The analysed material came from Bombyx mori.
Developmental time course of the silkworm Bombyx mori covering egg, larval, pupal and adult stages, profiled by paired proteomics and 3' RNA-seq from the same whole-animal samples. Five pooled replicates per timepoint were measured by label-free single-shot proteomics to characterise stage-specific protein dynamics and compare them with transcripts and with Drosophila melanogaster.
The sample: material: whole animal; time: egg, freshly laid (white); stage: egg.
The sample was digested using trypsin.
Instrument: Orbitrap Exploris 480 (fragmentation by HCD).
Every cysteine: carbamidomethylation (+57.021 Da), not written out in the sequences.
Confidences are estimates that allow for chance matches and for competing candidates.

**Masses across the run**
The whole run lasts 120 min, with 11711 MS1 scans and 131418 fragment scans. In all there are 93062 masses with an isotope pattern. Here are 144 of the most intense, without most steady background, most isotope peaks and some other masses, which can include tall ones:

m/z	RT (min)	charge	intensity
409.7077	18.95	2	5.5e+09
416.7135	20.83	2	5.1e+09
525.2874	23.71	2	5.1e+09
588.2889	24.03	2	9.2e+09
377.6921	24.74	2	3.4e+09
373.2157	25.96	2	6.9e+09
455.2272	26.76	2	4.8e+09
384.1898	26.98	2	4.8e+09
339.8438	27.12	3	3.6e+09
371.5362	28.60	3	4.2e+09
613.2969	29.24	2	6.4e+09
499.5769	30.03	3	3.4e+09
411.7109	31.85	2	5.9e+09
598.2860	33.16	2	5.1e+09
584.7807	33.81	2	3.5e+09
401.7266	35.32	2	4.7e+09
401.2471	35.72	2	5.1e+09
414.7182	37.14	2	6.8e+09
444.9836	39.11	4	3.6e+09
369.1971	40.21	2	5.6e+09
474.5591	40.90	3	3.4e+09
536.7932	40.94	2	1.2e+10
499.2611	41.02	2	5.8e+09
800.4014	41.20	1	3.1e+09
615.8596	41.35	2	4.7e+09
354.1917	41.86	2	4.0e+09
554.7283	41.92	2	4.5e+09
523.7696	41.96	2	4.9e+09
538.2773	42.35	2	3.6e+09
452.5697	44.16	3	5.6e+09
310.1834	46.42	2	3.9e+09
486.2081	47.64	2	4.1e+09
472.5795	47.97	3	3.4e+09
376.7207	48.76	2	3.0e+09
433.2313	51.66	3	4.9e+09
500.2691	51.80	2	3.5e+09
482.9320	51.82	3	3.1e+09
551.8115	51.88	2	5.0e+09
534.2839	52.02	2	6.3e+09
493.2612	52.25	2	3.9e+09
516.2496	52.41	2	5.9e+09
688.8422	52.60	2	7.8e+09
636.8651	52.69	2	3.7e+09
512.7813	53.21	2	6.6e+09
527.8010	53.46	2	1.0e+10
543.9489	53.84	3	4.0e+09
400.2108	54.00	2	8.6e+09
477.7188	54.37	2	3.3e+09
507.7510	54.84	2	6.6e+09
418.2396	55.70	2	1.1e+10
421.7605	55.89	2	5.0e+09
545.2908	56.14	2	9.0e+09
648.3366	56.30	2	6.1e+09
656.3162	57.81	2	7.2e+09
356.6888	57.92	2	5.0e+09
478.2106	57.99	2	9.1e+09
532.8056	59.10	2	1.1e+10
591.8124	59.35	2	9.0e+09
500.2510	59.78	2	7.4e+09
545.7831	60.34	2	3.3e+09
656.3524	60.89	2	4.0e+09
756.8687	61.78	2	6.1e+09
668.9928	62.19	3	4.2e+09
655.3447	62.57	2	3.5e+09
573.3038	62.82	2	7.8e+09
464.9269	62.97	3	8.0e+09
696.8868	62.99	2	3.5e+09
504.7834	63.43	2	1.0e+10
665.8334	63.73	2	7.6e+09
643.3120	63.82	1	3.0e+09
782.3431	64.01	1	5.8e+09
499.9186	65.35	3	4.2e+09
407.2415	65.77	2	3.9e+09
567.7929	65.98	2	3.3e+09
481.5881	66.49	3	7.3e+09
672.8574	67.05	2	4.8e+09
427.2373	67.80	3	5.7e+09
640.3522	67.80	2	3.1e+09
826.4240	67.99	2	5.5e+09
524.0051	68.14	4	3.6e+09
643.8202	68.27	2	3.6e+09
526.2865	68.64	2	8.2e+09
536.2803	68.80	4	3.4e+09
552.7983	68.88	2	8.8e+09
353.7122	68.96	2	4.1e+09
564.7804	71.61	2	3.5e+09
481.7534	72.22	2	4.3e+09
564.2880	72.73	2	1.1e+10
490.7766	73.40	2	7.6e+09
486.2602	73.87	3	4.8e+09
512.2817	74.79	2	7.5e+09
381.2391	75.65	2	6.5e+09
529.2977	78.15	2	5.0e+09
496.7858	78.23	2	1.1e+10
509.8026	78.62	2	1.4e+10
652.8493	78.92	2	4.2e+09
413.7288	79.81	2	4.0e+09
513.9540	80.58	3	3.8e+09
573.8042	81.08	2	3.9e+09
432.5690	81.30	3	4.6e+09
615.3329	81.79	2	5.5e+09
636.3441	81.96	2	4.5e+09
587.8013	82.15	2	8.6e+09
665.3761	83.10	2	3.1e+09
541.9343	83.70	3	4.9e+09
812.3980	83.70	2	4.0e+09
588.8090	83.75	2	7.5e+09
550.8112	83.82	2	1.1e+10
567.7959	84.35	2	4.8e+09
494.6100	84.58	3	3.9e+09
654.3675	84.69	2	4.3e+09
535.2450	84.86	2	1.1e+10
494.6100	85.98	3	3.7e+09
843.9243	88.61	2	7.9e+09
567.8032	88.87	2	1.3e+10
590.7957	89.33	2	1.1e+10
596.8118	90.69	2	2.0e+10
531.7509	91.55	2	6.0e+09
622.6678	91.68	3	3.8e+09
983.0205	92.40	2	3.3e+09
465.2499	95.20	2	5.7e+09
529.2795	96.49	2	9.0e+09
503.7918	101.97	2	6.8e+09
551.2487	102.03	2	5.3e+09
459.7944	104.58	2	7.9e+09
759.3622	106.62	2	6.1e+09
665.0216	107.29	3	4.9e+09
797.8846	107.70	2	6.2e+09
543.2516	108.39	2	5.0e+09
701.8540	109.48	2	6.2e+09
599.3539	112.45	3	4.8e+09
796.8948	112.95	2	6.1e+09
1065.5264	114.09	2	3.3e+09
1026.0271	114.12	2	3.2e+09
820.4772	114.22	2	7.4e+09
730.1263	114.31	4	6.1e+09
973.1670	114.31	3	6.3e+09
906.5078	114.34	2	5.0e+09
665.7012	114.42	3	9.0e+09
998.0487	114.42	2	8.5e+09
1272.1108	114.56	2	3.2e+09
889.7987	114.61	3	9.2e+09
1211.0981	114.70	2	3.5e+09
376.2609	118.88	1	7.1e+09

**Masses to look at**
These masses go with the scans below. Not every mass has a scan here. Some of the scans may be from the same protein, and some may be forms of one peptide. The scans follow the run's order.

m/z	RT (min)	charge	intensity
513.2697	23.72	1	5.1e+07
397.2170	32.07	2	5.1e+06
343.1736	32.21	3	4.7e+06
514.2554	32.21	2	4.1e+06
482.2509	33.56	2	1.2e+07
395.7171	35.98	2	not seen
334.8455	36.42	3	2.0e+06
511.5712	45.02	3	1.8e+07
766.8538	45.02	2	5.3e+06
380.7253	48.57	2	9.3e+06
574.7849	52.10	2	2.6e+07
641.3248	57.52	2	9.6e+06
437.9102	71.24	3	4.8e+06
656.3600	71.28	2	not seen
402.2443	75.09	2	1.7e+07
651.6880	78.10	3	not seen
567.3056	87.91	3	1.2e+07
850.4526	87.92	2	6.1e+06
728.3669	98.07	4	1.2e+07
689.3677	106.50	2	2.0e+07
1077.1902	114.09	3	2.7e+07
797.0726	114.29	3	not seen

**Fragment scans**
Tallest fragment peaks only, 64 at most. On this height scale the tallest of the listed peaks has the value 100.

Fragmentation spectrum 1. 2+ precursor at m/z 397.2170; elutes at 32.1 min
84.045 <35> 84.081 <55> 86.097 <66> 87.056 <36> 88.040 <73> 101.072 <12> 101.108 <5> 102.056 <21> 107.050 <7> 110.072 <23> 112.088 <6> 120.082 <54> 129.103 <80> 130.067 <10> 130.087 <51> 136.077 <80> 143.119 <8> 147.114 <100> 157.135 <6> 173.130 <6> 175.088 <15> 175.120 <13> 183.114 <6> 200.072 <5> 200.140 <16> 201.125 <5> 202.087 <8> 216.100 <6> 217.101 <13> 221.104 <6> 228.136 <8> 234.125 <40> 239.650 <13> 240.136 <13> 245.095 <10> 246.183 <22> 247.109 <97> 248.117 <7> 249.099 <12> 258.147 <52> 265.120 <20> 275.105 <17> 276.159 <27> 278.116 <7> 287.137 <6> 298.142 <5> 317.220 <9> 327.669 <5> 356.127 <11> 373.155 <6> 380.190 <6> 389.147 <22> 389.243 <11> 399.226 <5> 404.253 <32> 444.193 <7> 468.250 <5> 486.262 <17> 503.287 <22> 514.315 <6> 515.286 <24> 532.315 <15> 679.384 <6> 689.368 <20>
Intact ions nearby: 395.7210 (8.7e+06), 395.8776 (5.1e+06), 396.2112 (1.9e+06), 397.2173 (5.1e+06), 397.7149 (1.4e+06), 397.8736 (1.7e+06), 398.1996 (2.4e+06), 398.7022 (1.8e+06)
Fragment annotation: 147.114: y1 +K; 246.183: y2 +V; 317.220: y3 +A; 404.253: y4 +S; 532.315: y5 +Q; 679.384: y6 +F; 129.103: y1-H2O; 130.087: y1-NH3; 515.286: y5-NH3; 258.147: y5-NH3 2+; 245.095: b2-NH3; 373.155: b3-NH3; 87.056: a1; 234.125: a2; 287.137: internal QSA; 84.045: Imm-Q-NH3; 84.081: Imm-K-NH3; 101.072: Imm-Q; 101.108: Imm-K; 120.082: Imm-F
Possible sequences:
* NFQSAVK (confidence 99%)
From: Vacuolar ATP synthase subunit D (692984, Q2F5J5)

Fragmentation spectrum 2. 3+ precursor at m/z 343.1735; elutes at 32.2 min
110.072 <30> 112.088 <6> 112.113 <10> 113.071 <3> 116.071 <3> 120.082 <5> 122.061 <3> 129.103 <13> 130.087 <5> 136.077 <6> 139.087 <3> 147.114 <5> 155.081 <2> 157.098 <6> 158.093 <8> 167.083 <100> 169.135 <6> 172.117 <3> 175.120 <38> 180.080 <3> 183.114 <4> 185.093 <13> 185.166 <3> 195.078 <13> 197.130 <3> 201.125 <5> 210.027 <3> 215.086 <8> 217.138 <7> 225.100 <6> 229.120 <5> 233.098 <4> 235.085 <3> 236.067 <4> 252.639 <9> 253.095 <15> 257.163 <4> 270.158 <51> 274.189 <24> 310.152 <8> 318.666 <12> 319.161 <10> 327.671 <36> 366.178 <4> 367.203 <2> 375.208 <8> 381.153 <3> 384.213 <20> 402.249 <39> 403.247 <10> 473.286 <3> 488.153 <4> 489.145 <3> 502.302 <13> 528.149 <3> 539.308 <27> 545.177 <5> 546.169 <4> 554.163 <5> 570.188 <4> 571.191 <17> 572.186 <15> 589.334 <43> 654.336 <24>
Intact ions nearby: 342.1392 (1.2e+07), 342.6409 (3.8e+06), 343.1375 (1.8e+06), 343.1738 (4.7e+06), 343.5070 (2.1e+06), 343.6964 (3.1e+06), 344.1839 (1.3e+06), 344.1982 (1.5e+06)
Fragment annotation: 175.120: y1 +R; 274.189: y2 +V; 402.249: y3 +Q; 539.308: y4 +H; 270.158: y4 2+; 654.336: y5 +D; 327.671: y5 2+; 384.213: y6 2+ +L; 158.093: y1-NH3; 257.163: y2-NH3; 318.666: y5-H2O 2+; 319.161: y5-NH3 2+; 375.208: y6-H2O 2+; 233.098: a2; 201.125: internal LD-CO; 225.100: internal DH-CO; 229.120: internal LD; 253.095: internal DH; 366.178: internal LDH; 381.153: internal DHQ; 110.072: Imm-H; 112.088: Imm-R-NH3
Possible sequences:
* EMLDHQVR (confidence 99%)
From: Phenoloxidase-activating factor 2 (733001, Q1HPQ5)

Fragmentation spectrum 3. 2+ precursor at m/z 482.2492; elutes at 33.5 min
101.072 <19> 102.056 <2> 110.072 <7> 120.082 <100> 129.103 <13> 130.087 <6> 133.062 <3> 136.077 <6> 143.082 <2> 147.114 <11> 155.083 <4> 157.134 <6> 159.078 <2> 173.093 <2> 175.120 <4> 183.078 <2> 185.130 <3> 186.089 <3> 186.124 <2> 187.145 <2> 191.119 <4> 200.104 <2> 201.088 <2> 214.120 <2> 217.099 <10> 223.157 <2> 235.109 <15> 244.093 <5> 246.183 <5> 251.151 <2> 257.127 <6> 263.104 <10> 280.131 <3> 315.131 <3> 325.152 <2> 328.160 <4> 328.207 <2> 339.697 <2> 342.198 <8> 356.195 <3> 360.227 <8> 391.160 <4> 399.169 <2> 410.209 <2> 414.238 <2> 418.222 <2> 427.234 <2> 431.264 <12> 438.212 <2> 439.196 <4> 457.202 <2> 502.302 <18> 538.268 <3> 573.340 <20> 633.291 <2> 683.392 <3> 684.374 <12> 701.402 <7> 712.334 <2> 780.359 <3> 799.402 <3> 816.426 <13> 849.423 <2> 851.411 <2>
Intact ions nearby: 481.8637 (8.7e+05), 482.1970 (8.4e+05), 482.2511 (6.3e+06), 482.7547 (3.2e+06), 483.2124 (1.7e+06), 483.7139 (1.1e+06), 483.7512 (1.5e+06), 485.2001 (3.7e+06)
Fragment annotation: 147.114: y1 +K; 246.183: y2 +V; 360.227: y3 +N; 431.264: y4 +A; 502.302: y5 +A; 573.340: y6 +A; 701.402: y7 +Q; 816.426: y8 +D; 263.104: b2 +FD; 391.160: b3 +Q; 129.103: y1-H2O; 130.087: y1-NH3; 414.238: y4-NH3; 684.374: y7-NH3; 799.402: y8-NH3; 235.109: a2; 143.082: internal AA; 186.089: internal AN; 186.124: internal NV-CO; 200.104: internal QA; 214.120: internal NV; 244.093: internal DQ; 257.127: internal AAN; 315.131: internal DQA; 356.195: internal AANV; 101.072: Imm-Q; 120.082: Imm-F
Possible sequences:
* FDQAAANVK (confidence 99%)
From: Acyl-CoA-binding protein (692574, Q9NBL5)

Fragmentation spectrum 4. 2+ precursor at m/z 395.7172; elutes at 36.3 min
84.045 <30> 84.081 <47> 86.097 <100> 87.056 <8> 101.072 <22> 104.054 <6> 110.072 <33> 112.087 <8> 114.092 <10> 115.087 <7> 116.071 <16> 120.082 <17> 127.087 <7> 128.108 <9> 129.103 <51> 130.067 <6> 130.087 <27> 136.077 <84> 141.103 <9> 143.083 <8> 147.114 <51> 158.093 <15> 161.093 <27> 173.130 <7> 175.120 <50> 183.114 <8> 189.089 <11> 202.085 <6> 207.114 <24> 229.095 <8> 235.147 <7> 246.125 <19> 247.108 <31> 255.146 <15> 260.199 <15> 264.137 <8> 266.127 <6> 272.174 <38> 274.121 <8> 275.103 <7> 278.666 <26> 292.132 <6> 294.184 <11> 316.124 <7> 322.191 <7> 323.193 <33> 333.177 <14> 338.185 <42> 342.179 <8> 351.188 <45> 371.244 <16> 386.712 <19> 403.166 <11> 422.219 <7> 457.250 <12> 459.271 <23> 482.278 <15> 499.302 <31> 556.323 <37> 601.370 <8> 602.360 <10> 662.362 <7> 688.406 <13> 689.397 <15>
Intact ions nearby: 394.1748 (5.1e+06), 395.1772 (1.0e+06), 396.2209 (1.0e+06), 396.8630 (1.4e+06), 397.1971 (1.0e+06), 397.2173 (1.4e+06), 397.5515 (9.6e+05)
Fragment annotation: 175.120: y1 +R; 459.271: y4 +GNL; 556.323: y5 +P; 278.666: y5 2+; 158.093: y1-NH3; 207.114: a2; 386.712: p-H2O 2+; 86.097: Imm-L/I; 87.056: Imm-N; 112.087: Imm-R-NH3; 136.077: Imm-Y
Possible sequences:
* YAPGNLR (confidence 85%)
From: Phenoloxidase-activating factor 2 (733001, Q1HPQ5)

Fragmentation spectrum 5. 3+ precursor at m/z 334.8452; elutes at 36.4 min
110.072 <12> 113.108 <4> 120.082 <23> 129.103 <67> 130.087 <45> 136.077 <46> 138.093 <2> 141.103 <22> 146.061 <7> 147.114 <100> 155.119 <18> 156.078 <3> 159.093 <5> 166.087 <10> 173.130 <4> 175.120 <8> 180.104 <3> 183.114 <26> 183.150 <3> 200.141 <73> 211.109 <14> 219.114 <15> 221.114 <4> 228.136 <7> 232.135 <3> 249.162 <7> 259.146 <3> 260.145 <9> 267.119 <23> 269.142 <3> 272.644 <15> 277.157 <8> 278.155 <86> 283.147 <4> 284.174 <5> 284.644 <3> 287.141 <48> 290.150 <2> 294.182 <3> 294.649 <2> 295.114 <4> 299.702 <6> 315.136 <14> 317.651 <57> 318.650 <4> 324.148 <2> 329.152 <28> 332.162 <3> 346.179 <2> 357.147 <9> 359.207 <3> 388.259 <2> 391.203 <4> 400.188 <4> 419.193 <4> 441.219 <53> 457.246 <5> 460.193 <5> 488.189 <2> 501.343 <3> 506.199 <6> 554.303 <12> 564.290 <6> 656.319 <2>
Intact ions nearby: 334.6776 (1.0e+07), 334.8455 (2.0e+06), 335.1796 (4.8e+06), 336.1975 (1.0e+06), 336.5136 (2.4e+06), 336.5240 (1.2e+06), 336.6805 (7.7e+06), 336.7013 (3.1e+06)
Fragment annotation: 147.114: y1 +K; 284.174: y2 +H; 656.319: y5 +DAW; 200.141: b2 +AK; 129.103: y1-H2O; 130.087: y1-NH3; 457.246: y7-H2O 2+; 183.114: b2-NH3; 110.072: Imm-H; 120.082: Imm-F; 159.093: Imm-W
Possible sequences:
* AKFDAWHK (confidence 85%)
From: Acyl-CoA-binding protein (692574, Q9NBL5)

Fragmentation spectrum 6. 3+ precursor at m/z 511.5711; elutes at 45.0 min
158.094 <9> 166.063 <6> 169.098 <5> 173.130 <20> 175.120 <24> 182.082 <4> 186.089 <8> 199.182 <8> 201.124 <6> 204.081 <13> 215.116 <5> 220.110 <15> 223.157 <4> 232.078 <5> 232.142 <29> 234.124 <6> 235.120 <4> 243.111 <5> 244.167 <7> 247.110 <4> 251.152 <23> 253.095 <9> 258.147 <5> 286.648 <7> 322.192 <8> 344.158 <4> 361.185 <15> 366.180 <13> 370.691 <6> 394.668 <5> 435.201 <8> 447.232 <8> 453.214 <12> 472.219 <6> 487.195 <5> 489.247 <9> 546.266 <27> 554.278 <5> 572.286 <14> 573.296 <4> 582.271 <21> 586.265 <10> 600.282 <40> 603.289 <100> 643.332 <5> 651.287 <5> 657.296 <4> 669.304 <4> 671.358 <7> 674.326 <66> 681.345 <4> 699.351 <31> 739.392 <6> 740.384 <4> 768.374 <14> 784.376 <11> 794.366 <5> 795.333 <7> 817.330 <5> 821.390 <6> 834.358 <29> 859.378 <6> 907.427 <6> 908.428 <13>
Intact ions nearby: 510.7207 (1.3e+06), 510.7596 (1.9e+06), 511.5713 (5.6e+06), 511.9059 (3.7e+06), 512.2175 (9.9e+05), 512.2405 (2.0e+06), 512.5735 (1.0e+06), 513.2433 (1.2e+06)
Fragment annotation: 175.120: y1 +R; 232.142: y2 +G; 361.185: y3 +E; 489.247: y4 +Q; 546.266: y5 +G; 603.289: y6 +G; 674.326: y7 +A; 834.358: y8 +C; 251.152: b2 +LH; 366.180: b3 +D; 453.214: b4 +S; 600.282: b5 +F; 699.351: b6 +V; 859.378: b7 +C; 651.287: b12 2+; 158.094: y1-NH3; 215.116: y2-NH3; 344.158: y3-NH3; 472.219: y4-NH3; 586.265: y6-NH3; 657.296: y7-NH3; 817.330: y8-NH3; 435.201: b4-H2O; 582.271: b5-H2O; 681.345: b6-H2O; 223.157: a2; 572.286: a5; 671.358: a6; 186.089: internal GQ; 204.081: internal CA-CO; 232.078: internal CA; 243.111: internal GGQ; 253.095: internal HD; 487.195: internal HDSF
Possible sequences:
* LHDSFVCAGGQEGR (confidence 99%)
From: Phenoloxidase-activating factor 2 (733001, Q1HPQ5)

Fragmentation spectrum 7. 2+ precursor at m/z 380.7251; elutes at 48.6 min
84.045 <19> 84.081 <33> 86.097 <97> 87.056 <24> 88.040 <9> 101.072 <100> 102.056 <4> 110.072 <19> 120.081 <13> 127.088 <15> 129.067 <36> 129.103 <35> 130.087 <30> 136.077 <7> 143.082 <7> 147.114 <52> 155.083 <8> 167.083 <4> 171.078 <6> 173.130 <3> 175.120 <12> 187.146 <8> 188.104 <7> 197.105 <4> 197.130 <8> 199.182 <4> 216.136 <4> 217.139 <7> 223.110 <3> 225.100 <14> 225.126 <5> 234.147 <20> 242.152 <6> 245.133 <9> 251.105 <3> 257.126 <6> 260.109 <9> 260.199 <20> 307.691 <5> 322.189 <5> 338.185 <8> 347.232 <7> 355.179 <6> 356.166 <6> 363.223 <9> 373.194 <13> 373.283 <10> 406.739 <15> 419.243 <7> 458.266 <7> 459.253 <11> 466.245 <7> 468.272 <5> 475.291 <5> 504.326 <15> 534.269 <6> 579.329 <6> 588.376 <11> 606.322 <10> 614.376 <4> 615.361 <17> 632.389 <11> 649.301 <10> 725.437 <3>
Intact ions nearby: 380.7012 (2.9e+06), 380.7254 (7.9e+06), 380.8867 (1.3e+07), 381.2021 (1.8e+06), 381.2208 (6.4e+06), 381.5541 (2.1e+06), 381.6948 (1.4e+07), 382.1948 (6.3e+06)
Fragment annotation: 147.114: y1 +K; 260.199: y2 +I; 373.283: y3 +L; 504.326: y4 +M; 632.389: y5 +Q; 129.067: b2 +GA; 257.126: b3 +Q; 129.103: y1-H2O; 130.087: y1-NH3; 615.361: y5-NH3; 101.072: a2; 217.139: internal ML-CO; 245.133: internal ML; 260.109: internal QM; 373.194: internal QML; 84.045: Imm-Q-NH3; 84.081: Imm-K-NH3; 86.097: Imm-L/I
Possible sequences:
* GAQMLIK (confidence 98%)
From: Vacuolar ATP synthase subunit D (692984, Q2F5J5)
Probably mixed in: NTLSHLQISK, charge 3, m/z 380.89; its peaks: 234.147: y2; 347.232: y3; 475.291: y4; 588.376: y5; 725.437: y6

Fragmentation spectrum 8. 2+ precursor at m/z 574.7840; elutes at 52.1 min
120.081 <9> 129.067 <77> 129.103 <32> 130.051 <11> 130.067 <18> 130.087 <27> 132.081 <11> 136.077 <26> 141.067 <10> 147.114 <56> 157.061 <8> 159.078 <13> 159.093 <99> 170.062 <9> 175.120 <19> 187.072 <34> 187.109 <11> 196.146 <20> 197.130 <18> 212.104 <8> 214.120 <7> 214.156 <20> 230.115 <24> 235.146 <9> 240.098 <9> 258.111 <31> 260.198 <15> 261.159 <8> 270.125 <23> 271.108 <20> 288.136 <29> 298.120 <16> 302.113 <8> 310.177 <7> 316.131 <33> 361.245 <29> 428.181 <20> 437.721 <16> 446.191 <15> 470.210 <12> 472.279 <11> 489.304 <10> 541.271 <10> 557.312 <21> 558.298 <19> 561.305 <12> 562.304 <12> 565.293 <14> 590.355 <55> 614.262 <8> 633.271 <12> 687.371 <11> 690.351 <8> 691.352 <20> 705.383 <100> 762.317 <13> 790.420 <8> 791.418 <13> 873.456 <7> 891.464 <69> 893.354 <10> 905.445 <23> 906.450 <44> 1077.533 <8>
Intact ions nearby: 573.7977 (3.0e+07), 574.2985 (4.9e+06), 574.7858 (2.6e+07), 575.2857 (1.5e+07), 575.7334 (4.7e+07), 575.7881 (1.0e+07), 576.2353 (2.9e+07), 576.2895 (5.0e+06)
Fragment annotation: 147.114: y1 +K; 260.198: y2 +I; 361.245: y3 +T; 489.304: y4 +Q; 590.355: y5 +T; 705.383: y6 +D; 891.464: y7 +W; 1077.533: y9 +GE; 129.067: b2 +AG; 258.111: b3 +E; 129.103: y1-H2O; 130.087: y1-NH3; 472.279: y4-NH3; 687.371: y6-H2O; 873.456: y7-H2O; 437.721: y7-NH3 2+; 240.098: b3-H2O; 230.115: a3; 159.078: internal GE-CO; 187.072: internal GE; 288.136: internal EW-CO; 298.120: internal EW-H2O; 316.131: internal EW; 446.191: internal DTQT; 159.093: Imm-W
Possible sequences:
* AGEWDTQTIK (confidence 99%)
From: Phenoloxidase-activating factor 2 (733001, Q1HPQ5)

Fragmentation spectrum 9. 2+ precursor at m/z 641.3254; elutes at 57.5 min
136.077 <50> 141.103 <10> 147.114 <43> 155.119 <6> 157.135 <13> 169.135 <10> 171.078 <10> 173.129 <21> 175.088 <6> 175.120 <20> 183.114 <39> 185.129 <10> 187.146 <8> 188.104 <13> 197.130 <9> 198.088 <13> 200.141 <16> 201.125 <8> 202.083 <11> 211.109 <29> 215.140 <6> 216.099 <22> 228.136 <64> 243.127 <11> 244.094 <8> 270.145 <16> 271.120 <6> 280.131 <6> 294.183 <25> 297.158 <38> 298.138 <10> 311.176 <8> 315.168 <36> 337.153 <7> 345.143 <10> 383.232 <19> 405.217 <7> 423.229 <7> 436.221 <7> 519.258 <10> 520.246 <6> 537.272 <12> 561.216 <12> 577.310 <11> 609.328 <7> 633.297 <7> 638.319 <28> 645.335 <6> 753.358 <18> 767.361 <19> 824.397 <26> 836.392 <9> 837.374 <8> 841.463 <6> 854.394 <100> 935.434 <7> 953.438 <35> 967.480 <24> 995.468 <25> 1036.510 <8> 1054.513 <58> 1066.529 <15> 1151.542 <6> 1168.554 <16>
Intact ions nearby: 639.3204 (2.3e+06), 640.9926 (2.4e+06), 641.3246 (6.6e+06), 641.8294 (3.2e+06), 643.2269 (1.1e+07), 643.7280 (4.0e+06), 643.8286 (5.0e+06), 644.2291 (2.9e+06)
Fragment annotation: 147.114: y1 +K; 294.183: y2 +F; 423.229: y3 +E; 537.272: y4 +N; 638.319: y5 +T; 767.361: y6 +E; 854.394: y7 +S; 967.480: y8 +L; 1054.513: y9 +S; 1168.554: y10 +N; 228.136: b2 +LN; 315.168: b3 +S; 405.217: y3-H2O; 519.258: y4-H2O; 520.246: y4-NH3; 836.392: y7-H2O; 837.374: y7-NH3; 1036.510: y9-H2O; 211.109: b2-NH3; 297.158: b3-H2O; 298.138: b3-NH3; 200.141: a2; 173.129: internal SL-CO; 183.114: internal SL-H2O; 188.104: internal TN-CO; 198.088: internal TN-H2O; 201.125: internal SL; 202.083: internal NS; 216.099: internal TN; 244.094: internal NE; 345.143: internal ETN
Possible sequences:
* LNSLSETNEFK (confidence 99%)
From: Nuclear pore complex protein Nup85 (A0A8R2AI27)

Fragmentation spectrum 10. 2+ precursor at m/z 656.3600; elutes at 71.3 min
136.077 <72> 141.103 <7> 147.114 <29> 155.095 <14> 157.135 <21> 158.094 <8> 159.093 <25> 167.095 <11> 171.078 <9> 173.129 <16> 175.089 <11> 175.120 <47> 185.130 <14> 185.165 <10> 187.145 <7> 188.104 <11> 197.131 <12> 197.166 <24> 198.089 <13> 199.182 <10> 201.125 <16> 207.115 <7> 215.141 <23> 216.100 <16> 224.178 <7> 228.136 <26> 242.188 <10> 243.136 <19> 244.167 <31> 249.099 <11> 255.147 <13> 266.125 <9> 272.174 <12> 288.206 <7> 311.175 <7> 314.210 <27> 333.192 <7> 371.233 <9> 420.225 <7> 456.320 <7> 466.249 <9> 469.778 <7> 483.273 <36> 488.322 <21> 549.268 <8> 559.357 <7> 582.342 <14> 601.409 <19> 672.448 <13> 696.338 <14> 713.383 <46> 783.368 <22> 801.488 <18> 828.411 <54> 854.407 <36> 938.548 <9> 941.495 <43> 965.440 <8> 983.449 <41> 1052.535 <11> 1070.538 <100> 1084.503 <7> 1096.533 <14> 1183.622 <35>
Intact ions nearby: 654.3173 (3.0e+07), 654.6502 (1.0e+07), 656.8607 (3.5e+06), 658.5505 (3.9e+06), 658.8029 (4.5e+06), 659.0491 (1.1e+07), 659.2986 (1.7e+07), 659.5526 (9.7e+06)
Fragment annotation: 175.120: y1 +R; 272.174: y2 +P; 483.273: y4 +PN; 582.342: y5 +V; 713.383: y6 +M; 828.411: y7 +D; 941.495: y8 +I; 1070.538: y9 +E; 1183.622: y10 +I; 242.188: b2 +KI; 371.233: b3 +E; 158.094: y1-NH3; 255.147: y2-NH3; 466.249: y4-NH3; 1052.535: y9-H2O; 224.178: b2-H2O; 311.175: internal VPN
Possible sequences:
* KIEIDMVPNPR (confidence 99%)
From: Phenoloxidase-activating factor 2 (733001, Q1HPQ5)

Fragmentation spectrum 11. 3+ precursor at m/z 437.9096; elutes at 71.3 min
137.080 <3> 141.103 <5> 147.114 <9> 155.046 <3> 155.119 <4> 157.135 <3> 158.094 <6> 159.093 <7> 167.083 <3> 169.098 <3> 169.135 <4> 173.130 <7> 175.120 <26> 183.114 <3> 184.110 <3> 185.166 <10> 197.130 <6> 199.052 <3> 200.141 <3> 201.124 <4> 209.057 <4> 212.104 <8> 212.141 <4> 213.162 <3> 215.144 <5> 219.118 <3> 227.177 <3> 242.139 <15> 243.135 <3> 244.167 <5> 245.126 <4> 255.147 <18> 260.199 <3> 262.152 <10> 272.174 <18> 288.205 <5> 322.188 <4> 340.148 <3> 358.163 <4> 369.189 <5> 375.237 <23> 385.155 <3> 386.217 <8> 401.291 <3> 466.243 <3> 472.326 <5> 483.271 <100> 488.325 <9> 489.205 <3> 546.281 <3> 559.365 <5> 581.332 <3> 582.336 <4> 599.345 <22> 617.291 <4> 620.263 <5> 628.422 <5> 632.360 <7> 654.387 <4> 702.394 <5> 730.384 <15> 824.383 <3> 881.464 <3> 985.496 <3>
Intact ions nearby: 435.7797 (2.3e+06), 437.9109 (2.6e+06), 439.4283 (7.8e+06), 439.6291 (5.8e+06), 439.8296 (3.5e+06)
The same neutral mass as scan 10, at another charge and at about the same time. Recurring here: that scan's y1, y2, y4 and y5.
Fragment annotation: 175.120: y1 +R; 272.174: y2 +P; 386.217: y3 +N; 483.271: y4 +P; 242.139: y4 2+; 582.336: y5 +V; 599.345: b5; 730.384: b6 +M; 158.094: y1-NH3; 255.147: y2-NH3; 369.189: y3-NH3; 466.243: y4-NH3; 581.332: b5-H2O; 702.394: a6; 169.135: internal VP-CO; 184.110: internal PN-CO; 197.130: internal VP; 212.104: internal PN; 243.135: internal IE; 358.163: internal EID; 489.205: internal EIDM
Possible sequences:
* KIEIDMVPNPR (confidence 99%)
From: Phenoloxidase-activating factor 2 (733001, Q1HPQ5)

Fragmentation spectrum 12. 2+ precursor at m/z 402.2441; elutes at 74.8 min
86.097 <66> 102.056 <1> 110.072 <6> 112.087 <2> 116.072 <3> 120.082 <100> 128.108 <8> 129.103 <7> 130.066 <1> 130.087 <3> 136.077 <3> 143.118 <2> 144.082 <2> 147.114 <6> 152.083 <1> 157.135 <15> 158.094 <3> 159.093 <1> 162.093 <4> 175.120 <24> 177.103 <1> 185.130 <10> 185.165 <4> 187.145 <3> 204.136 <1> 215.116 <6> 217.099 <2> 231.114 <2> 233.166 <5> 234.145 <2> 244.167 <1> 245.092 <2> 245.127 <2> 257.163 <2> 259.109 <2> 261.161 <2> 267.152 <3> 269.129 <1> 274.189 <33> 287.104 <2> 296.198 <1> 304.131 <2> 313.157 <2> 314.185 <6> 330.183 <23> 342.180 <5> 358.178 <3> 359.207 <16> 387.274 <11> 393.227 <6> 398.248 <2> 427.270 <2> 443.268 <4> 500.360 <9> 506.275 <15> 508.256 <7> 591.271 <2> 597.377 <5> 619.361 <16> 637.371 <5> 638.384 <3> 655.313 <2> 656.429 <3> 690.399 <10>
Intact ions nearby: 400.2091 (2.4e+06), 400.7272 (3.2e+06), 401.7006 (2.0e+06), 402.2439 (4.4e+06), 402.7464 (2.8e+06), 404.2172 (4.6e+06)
Fragment annotation: 175.120: y1 +R; 359.207: y3 +PS; 506.275: y4 +F; 619.361: y5 +I; 690.399: y6 +A; 185.130: b2 +LA; 158.094: y1-NH3; 245.127: y2-NH3; 342.180: y3-NH3; 427.270: b4-H2O; 157.135: a2; 233.166: internal IF-CO; 261.161: internal IF; 86.097: Imm-L/I; 112.087: Imm-R-NH3; 120.082: Imm-F
Possible sequences:
* LAIFPSR (confidence 99%)
From: Vacuolar ATP synthase subunit D (692984, Q2F5J5)

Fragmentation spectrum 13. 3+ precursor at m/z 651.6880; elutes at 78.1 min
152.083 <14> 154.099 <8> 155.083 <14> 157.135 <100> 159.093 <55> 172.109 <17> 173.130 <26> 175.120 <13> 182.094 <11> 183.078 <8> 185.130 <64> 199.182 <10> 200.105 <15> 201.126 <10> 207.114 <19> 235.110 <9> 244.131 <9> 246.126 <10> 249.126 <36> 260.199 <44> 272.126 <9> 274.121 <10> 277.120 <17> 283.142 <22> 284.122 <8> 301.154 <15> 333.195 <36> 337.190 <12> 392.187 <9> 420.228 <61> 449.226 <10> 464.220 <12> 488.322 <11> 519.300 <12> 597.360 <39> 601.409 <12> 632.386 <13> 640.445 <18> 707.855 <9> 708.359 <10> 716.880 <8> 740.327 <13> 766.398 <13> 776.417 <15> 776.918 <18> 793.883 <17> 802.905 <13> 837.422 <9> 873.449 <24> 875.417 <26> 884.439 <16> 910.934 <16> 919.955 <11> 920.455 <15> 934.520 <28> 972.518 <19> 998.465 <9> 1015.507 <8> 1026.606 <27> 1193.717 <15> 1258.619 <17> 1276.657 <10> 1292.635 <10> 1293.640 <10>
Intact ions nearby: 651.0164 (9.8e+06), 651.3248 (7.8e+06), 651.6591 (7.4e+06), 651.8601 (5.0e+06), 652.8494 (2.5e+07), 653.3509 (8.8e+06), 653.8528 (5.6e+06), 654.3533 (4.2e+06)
Fragment annotation: 260.199: y2 +LK; 1193.717: y11; 597.360: y11 2+; 776.417: y15 2+; 200.105: b2 +QA; 301.154: b3 +T; 1293.640: b13; 182.094: b2-H2O; 183.078: b2-NH3; 283.142: b3-H2O; 284.122: b3-NH3; 740.327: b8-H2O; 837.422: b17-H2O 2+; 172.109: a2; 776.918: y15 2+ iso1
Possible sequences:
* QATVGDADPANRPGLLDLK isolated at M+2 (confidence 85%)
From: Acyl-CoA-binding protein (692574, Q9NBL5)

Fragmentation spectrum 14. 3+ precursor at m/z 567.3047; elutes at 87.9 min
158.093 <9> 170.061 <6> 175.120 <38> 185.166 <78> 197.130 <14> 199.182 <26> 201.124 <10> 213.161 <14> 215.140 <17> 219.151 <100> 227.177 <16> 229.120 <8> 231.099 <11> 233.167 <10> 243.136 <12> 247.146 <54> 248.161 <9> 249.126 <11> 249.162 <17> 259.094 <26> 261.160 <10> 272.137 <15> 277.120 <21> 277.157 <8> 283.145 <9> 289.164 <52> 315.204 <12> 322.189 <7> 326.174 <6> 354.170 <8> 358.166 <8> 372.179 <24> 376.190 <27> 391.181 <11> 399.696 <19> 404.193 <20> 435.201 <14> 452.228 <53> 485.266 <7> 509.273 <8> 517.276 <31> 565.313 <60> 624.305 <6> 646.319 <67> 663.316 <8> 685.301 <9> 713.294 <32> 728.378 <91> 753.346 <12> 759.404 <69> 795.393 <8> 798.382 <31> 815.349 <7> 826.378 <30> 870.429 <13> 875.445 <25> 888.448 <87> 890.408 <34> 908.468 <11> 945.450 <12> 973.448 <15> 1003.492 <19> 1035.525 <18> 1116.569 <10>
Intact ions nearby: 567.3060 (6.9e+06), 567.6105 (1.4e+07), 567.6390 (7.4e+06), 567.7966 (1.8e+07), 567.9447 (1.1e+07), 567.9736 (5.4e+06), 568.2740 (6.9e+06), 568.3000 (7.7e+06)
Fragment annotation: 248.161: y2 +TK; 509.273: y4 +FN; 624.305: y5 +D; 753.346: y6 +E; 890.408: y7 +H; 1003.492: y8 +I; 1116.569: y9 +I; 213.161: b2 +LV; 185.166: a2
Possible sequences:
* LVEEIIIHEDFNTK (confidence 90%)
From: Phenoloxidase-activating factor 2 (733001, Q1HPQ5)
Probably mixed in: VFEIEIDGGR, charge 2, m/z 567.80; its peaks: 175.120: y1; 247.146: b2; 289.164: y3; 376.190: b3; 404.193: y4; 517.276: y5; 646.319: y6; 759.404: y7; 888.448: y8; 1035.525: y9

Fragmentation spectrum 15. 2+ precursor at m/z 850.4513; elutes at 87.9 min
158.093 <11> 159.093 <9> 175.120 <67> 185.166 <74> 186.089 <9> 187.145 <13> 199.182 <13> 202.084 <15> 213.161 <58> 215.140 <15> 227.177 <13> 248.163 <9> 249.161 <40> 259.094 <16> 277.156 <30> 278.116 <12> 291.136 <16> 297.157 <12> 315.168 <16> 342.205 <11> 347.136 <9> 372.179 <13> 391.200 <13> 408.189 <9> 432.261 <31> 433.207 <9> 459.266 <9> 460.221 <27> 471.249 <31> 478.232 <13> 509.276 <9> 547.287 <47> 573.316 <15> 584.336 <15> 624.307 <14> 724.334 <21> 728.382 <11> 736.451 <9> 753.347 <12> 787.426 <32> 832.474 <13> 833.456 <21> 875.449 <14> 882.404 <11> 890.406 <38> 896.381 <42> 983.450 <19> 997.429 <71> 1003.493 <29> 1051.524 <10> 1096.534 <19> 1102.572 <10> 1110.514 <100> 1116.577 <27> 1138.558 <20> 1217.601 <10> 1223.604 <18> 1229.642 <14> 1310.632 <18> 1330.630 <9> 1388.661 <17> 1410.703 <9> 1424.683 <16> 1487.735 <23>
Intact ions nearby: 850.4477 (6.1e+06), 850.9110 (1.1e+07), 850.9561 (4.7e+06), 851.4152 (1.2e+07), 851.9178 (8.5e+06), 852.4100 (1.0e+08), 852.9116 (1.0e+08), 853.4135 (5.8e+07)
The same neutral mass as scan 14, at another charge and at about the same time. Recurring here: that scan's b2, y2, y4, y5, y6, y7, y8 and y9.
Fragment annotation: 248.163: y2 +TK; 509.276: y4 +FN; 624.307: y5 +D; 753.347: y6 +E; 890.406: y7 +H; 1003.493: y8 +I; 1116.577: y9 +I; 213.161: b2 +LV; 342.205: b3 +E; 471.249: b4 +E; 584.336: b5 +I; 185.166: a2; 372.179: internal EEI
Possible sequences:
* LVEEIIIHEDFNTK (confidence 99%)
From: Phenoloxidase-activating factor 2 (733001, Q1HPQ5)
Probably mixed in: IVVSYSTYVDNIGNR, charge 2, m/z 850.44; its peaks: 175.120: y1; 573.316: y5; 1051.524: y9; 1138.558: y10; 1388.661: y12

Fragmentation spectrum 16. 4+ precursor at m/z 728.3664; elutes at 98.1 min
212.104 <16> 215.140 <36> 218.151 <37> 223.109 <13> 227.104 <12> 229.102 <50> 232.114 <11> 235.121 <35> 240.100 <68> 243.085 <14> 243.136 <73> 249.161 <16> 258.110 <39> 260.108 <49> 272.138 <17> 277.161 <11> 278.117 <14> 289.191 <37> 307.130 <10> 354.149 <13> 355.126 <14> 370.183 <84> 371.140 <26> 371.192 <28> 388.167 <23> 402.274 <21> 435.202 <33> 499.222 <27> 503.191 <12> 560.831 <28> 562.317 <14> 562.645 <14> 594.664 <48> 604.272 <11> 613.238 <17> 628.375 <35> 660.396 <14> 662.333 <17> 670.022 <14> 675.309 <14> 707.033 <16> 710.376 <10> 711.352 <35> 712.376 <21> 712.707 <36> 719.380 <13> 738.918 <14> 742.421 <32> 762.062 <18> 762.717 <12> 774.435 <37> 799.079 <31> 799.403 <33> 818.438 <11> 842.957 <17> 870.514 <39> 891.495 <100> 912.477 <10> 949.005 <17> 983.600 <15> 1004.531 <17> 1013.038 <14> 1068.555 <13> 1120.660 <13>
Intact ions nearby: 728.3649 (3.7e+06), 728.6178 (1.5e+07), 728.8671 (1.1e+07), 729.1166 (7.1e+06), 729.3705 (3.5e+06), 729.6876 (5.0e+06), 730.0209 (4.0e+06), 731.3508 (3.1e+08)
Fragment annotation: -
Possible sequences: not identified

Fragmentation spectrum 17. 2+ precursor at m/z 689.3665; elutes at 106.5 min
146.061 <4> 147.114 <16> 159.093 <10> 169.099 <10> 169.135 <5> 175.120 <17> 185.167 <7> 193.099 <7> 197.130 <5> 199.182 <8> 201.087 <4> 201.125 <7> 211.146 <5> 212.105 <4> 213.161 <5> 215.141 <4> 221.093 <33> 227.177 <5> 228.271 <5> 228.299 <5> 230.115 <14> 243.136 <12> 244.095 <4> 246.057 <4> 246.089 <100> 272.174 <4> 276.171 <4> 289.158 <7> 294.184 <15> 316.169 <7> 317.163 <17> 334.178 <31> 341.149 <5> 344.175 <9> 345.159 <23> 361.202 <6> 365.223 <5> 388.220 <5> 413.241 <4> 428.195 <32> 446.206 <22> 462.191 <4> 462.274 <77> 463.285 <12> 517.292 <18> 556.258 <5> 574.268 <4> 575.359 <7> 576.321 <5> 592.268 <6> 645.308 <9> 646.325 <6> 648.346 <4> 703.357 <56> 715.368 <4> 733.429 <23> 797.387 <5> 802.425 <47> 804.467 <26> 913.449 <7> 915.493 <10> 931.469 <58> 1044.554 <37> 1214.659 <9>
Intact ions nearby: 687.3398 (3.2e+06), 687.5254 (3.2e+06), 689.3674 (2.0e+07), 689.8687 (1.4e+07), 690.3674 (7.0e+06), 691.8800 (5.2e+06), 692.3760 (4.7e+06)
Fragment annotation: 175.120: y1 +R; 361.202: y2 +W; 517.292: y4 +GV; 703.357: y6 +GE; 802.425: y7 +V; 931.469: y8 +E; 1044.554: y9 +L; 1214.659: y11 +GL; 221.093: b2 +YG; 334.178: b3 +L; 344.175: y2-NH3; 316.169: b3-H2O; 193.099: a2; 244.095: internal GEG; 413.241: internal GLLE; 159.093: Imm-W
Possible sequences:
* YGLLEVGEGVWR (confidence 99%)
From: Nuclear pore complex protein Nup85 (A0A8R2AI27)

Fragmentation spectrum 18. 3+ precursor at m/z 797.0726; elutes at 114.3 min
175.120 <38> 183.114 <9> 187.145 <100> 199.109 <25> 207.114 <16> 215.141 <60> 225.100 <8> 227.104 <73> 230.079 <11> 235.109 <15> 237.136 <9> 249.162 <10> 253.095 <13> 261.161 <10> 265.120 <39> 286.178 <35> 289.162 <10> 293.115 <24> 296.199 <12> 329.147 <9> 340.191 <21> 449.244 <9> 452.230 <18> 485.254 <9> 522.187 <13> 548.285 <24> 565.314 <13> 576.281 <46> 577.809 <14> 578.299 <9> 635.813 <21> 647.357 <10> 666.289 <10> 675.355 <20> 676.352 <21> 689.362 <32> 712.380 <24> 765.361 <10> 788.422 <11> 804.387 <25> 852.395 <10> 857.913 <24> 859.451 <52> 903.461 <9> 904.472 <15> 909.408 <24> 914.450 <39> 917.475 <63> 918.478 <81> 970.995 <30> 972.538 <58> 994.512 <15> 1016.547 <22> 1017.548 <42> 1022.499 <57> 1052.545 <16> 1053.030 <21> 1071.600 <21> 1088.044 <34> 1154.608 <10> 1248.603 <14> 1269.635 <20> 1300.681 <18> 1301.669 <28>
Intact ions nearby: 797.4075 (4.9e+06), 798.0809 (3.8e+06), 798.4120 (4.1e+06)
Fragment annotation: 175.120: y1 +R; 485.254: y3 +FY; 635.813: y9 2+; 857.913: y13 2+; 914.450: y14 2+ +I; 970.995: y15 2+ +I; 1088.044: y17 2+ +AY; 215.141: b2 +TL; 286.178: b3 +A; 449.244: b4 +Y; 187.145: a2
Possible sequences:
* TLAYIISELDELEREEFYR (confidence 90%)
From: Vacuolar ATP synthase subunit D (692984, Q2F5J5)
Probably mixed in: YENDVLFFIYNR, charge 2, m/z 796.90; its peaks: 289.162: y2; 293.115: b2; 452.230: y3; 522.187: b4; 565.314: y4; 712.380: y5; 859.451: y6; 972.538: y7; 1300.681: y10

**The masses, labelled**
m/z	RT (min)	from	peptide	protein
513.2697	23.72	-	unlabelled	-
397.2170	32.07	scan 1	NFQSAVK	Vacuolar ATP synthase subunit D (Q2F5J5)
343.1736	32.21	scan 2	EMLDHQVR	Phenoloxidase-activating factor 2 (Q1HPQ5)
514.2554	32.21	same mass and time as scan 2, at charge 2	EMLDHQVR	Phenoloxidase-activating factor 2 (Q1HPQ5)
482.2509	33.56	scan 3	FDQAAANVK	Acyl-CoA-binding protein (Q9NBL5)
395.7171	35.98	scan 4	YAPGNLR	Phenoloxidase-activating factor 2 (Q1HPQ5)
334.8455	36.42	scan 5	AKFDAWHK	Acyl-CoA-binding protein (Q9NBL5)
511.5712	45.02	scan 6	LHDSFVCAGGQEGR	Phenoloxidase-activating factor 2 (Q1HPQ5)
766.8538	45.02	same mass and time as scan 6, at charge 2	LHDSFVCAGGQEGR	Phenoloxidase-activating factor 2 (Q1HPQ5)
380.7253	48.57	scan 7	GAQMLIK	Vacuolar ATP synthase subunit D (Q2F5J5)
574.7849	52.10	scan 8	AGEWDTQTIK	Phenoloxidase-activating factor 2 (Q1HPQ5)
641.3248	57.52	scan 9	LNSLSETNEFK	Nuclear pore complex protein Nup85 (A0A8R2AI27)
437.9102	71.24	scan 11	KIEIDMVPNPR	Phenoloxidase-activating factor 2 (Q1HPQ5)
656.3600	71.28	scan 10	KIEIDMVPNPR	Phenoloxidase-activating factor 2 (Q1HPQ5)
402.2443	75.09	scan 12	LAIFPSR	Vacuolar ATP synthase subunit D (Q2F5J5)
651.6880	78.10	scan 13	QATVGDADPANRPGLLDLK isolated at M+2	Acyl-CoA-binding protein (Q9NBL5)
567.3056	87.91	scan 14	LVEEIIIHEDFNTK	Phenoloxidase-activating factor 2 (Q1HPQ5)
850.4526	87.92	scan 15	LVEEIIIHEDFNTK	Phenoloxidase-activating factor 2 (Q1HPQ5)
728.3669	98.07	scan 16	unlabelled	-
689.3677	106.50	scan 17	YGLLEVGEGVWR	Nuclear pore complex protein Nup85 (A0A8R2AI27)
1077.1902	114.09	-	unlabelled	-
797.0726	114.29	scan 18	TLAYIISELDELEREEFYR	Vacuolar ATP synthase subunit D (Q2F5J5)

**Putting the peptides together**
- Scans 1, 7, 12 and 18: 4 peptides of Vacuolar ATP synthase subunit D (692984, Q2F5J5). These scans cover residues 7-20, 137-143 and 183-201 of its 247 residues.
- Scans 2, 4, 6, 8, 10, 11, 14 and 15: 6 peptides of Phenoloxidase-activating factor 2 (733001, Q1HPQ5). These scans cover residues 192-198, 201-232, 293-303 and 319-332 of its 399 residues.
- Scans 3, 5 and 13: 3 peptides of Acyl-CoA-binding protein (692574, Q9NBL5). These scans cover residues 7-15, 35-53 and 56-63 of its 91 residues.
- Scans 9 and 17: 2 peptides of Nuclear pore complex protein Nup85 (A0A8R2AI27). These scans cover residues 233-243 and 473-484 of its 654 residues.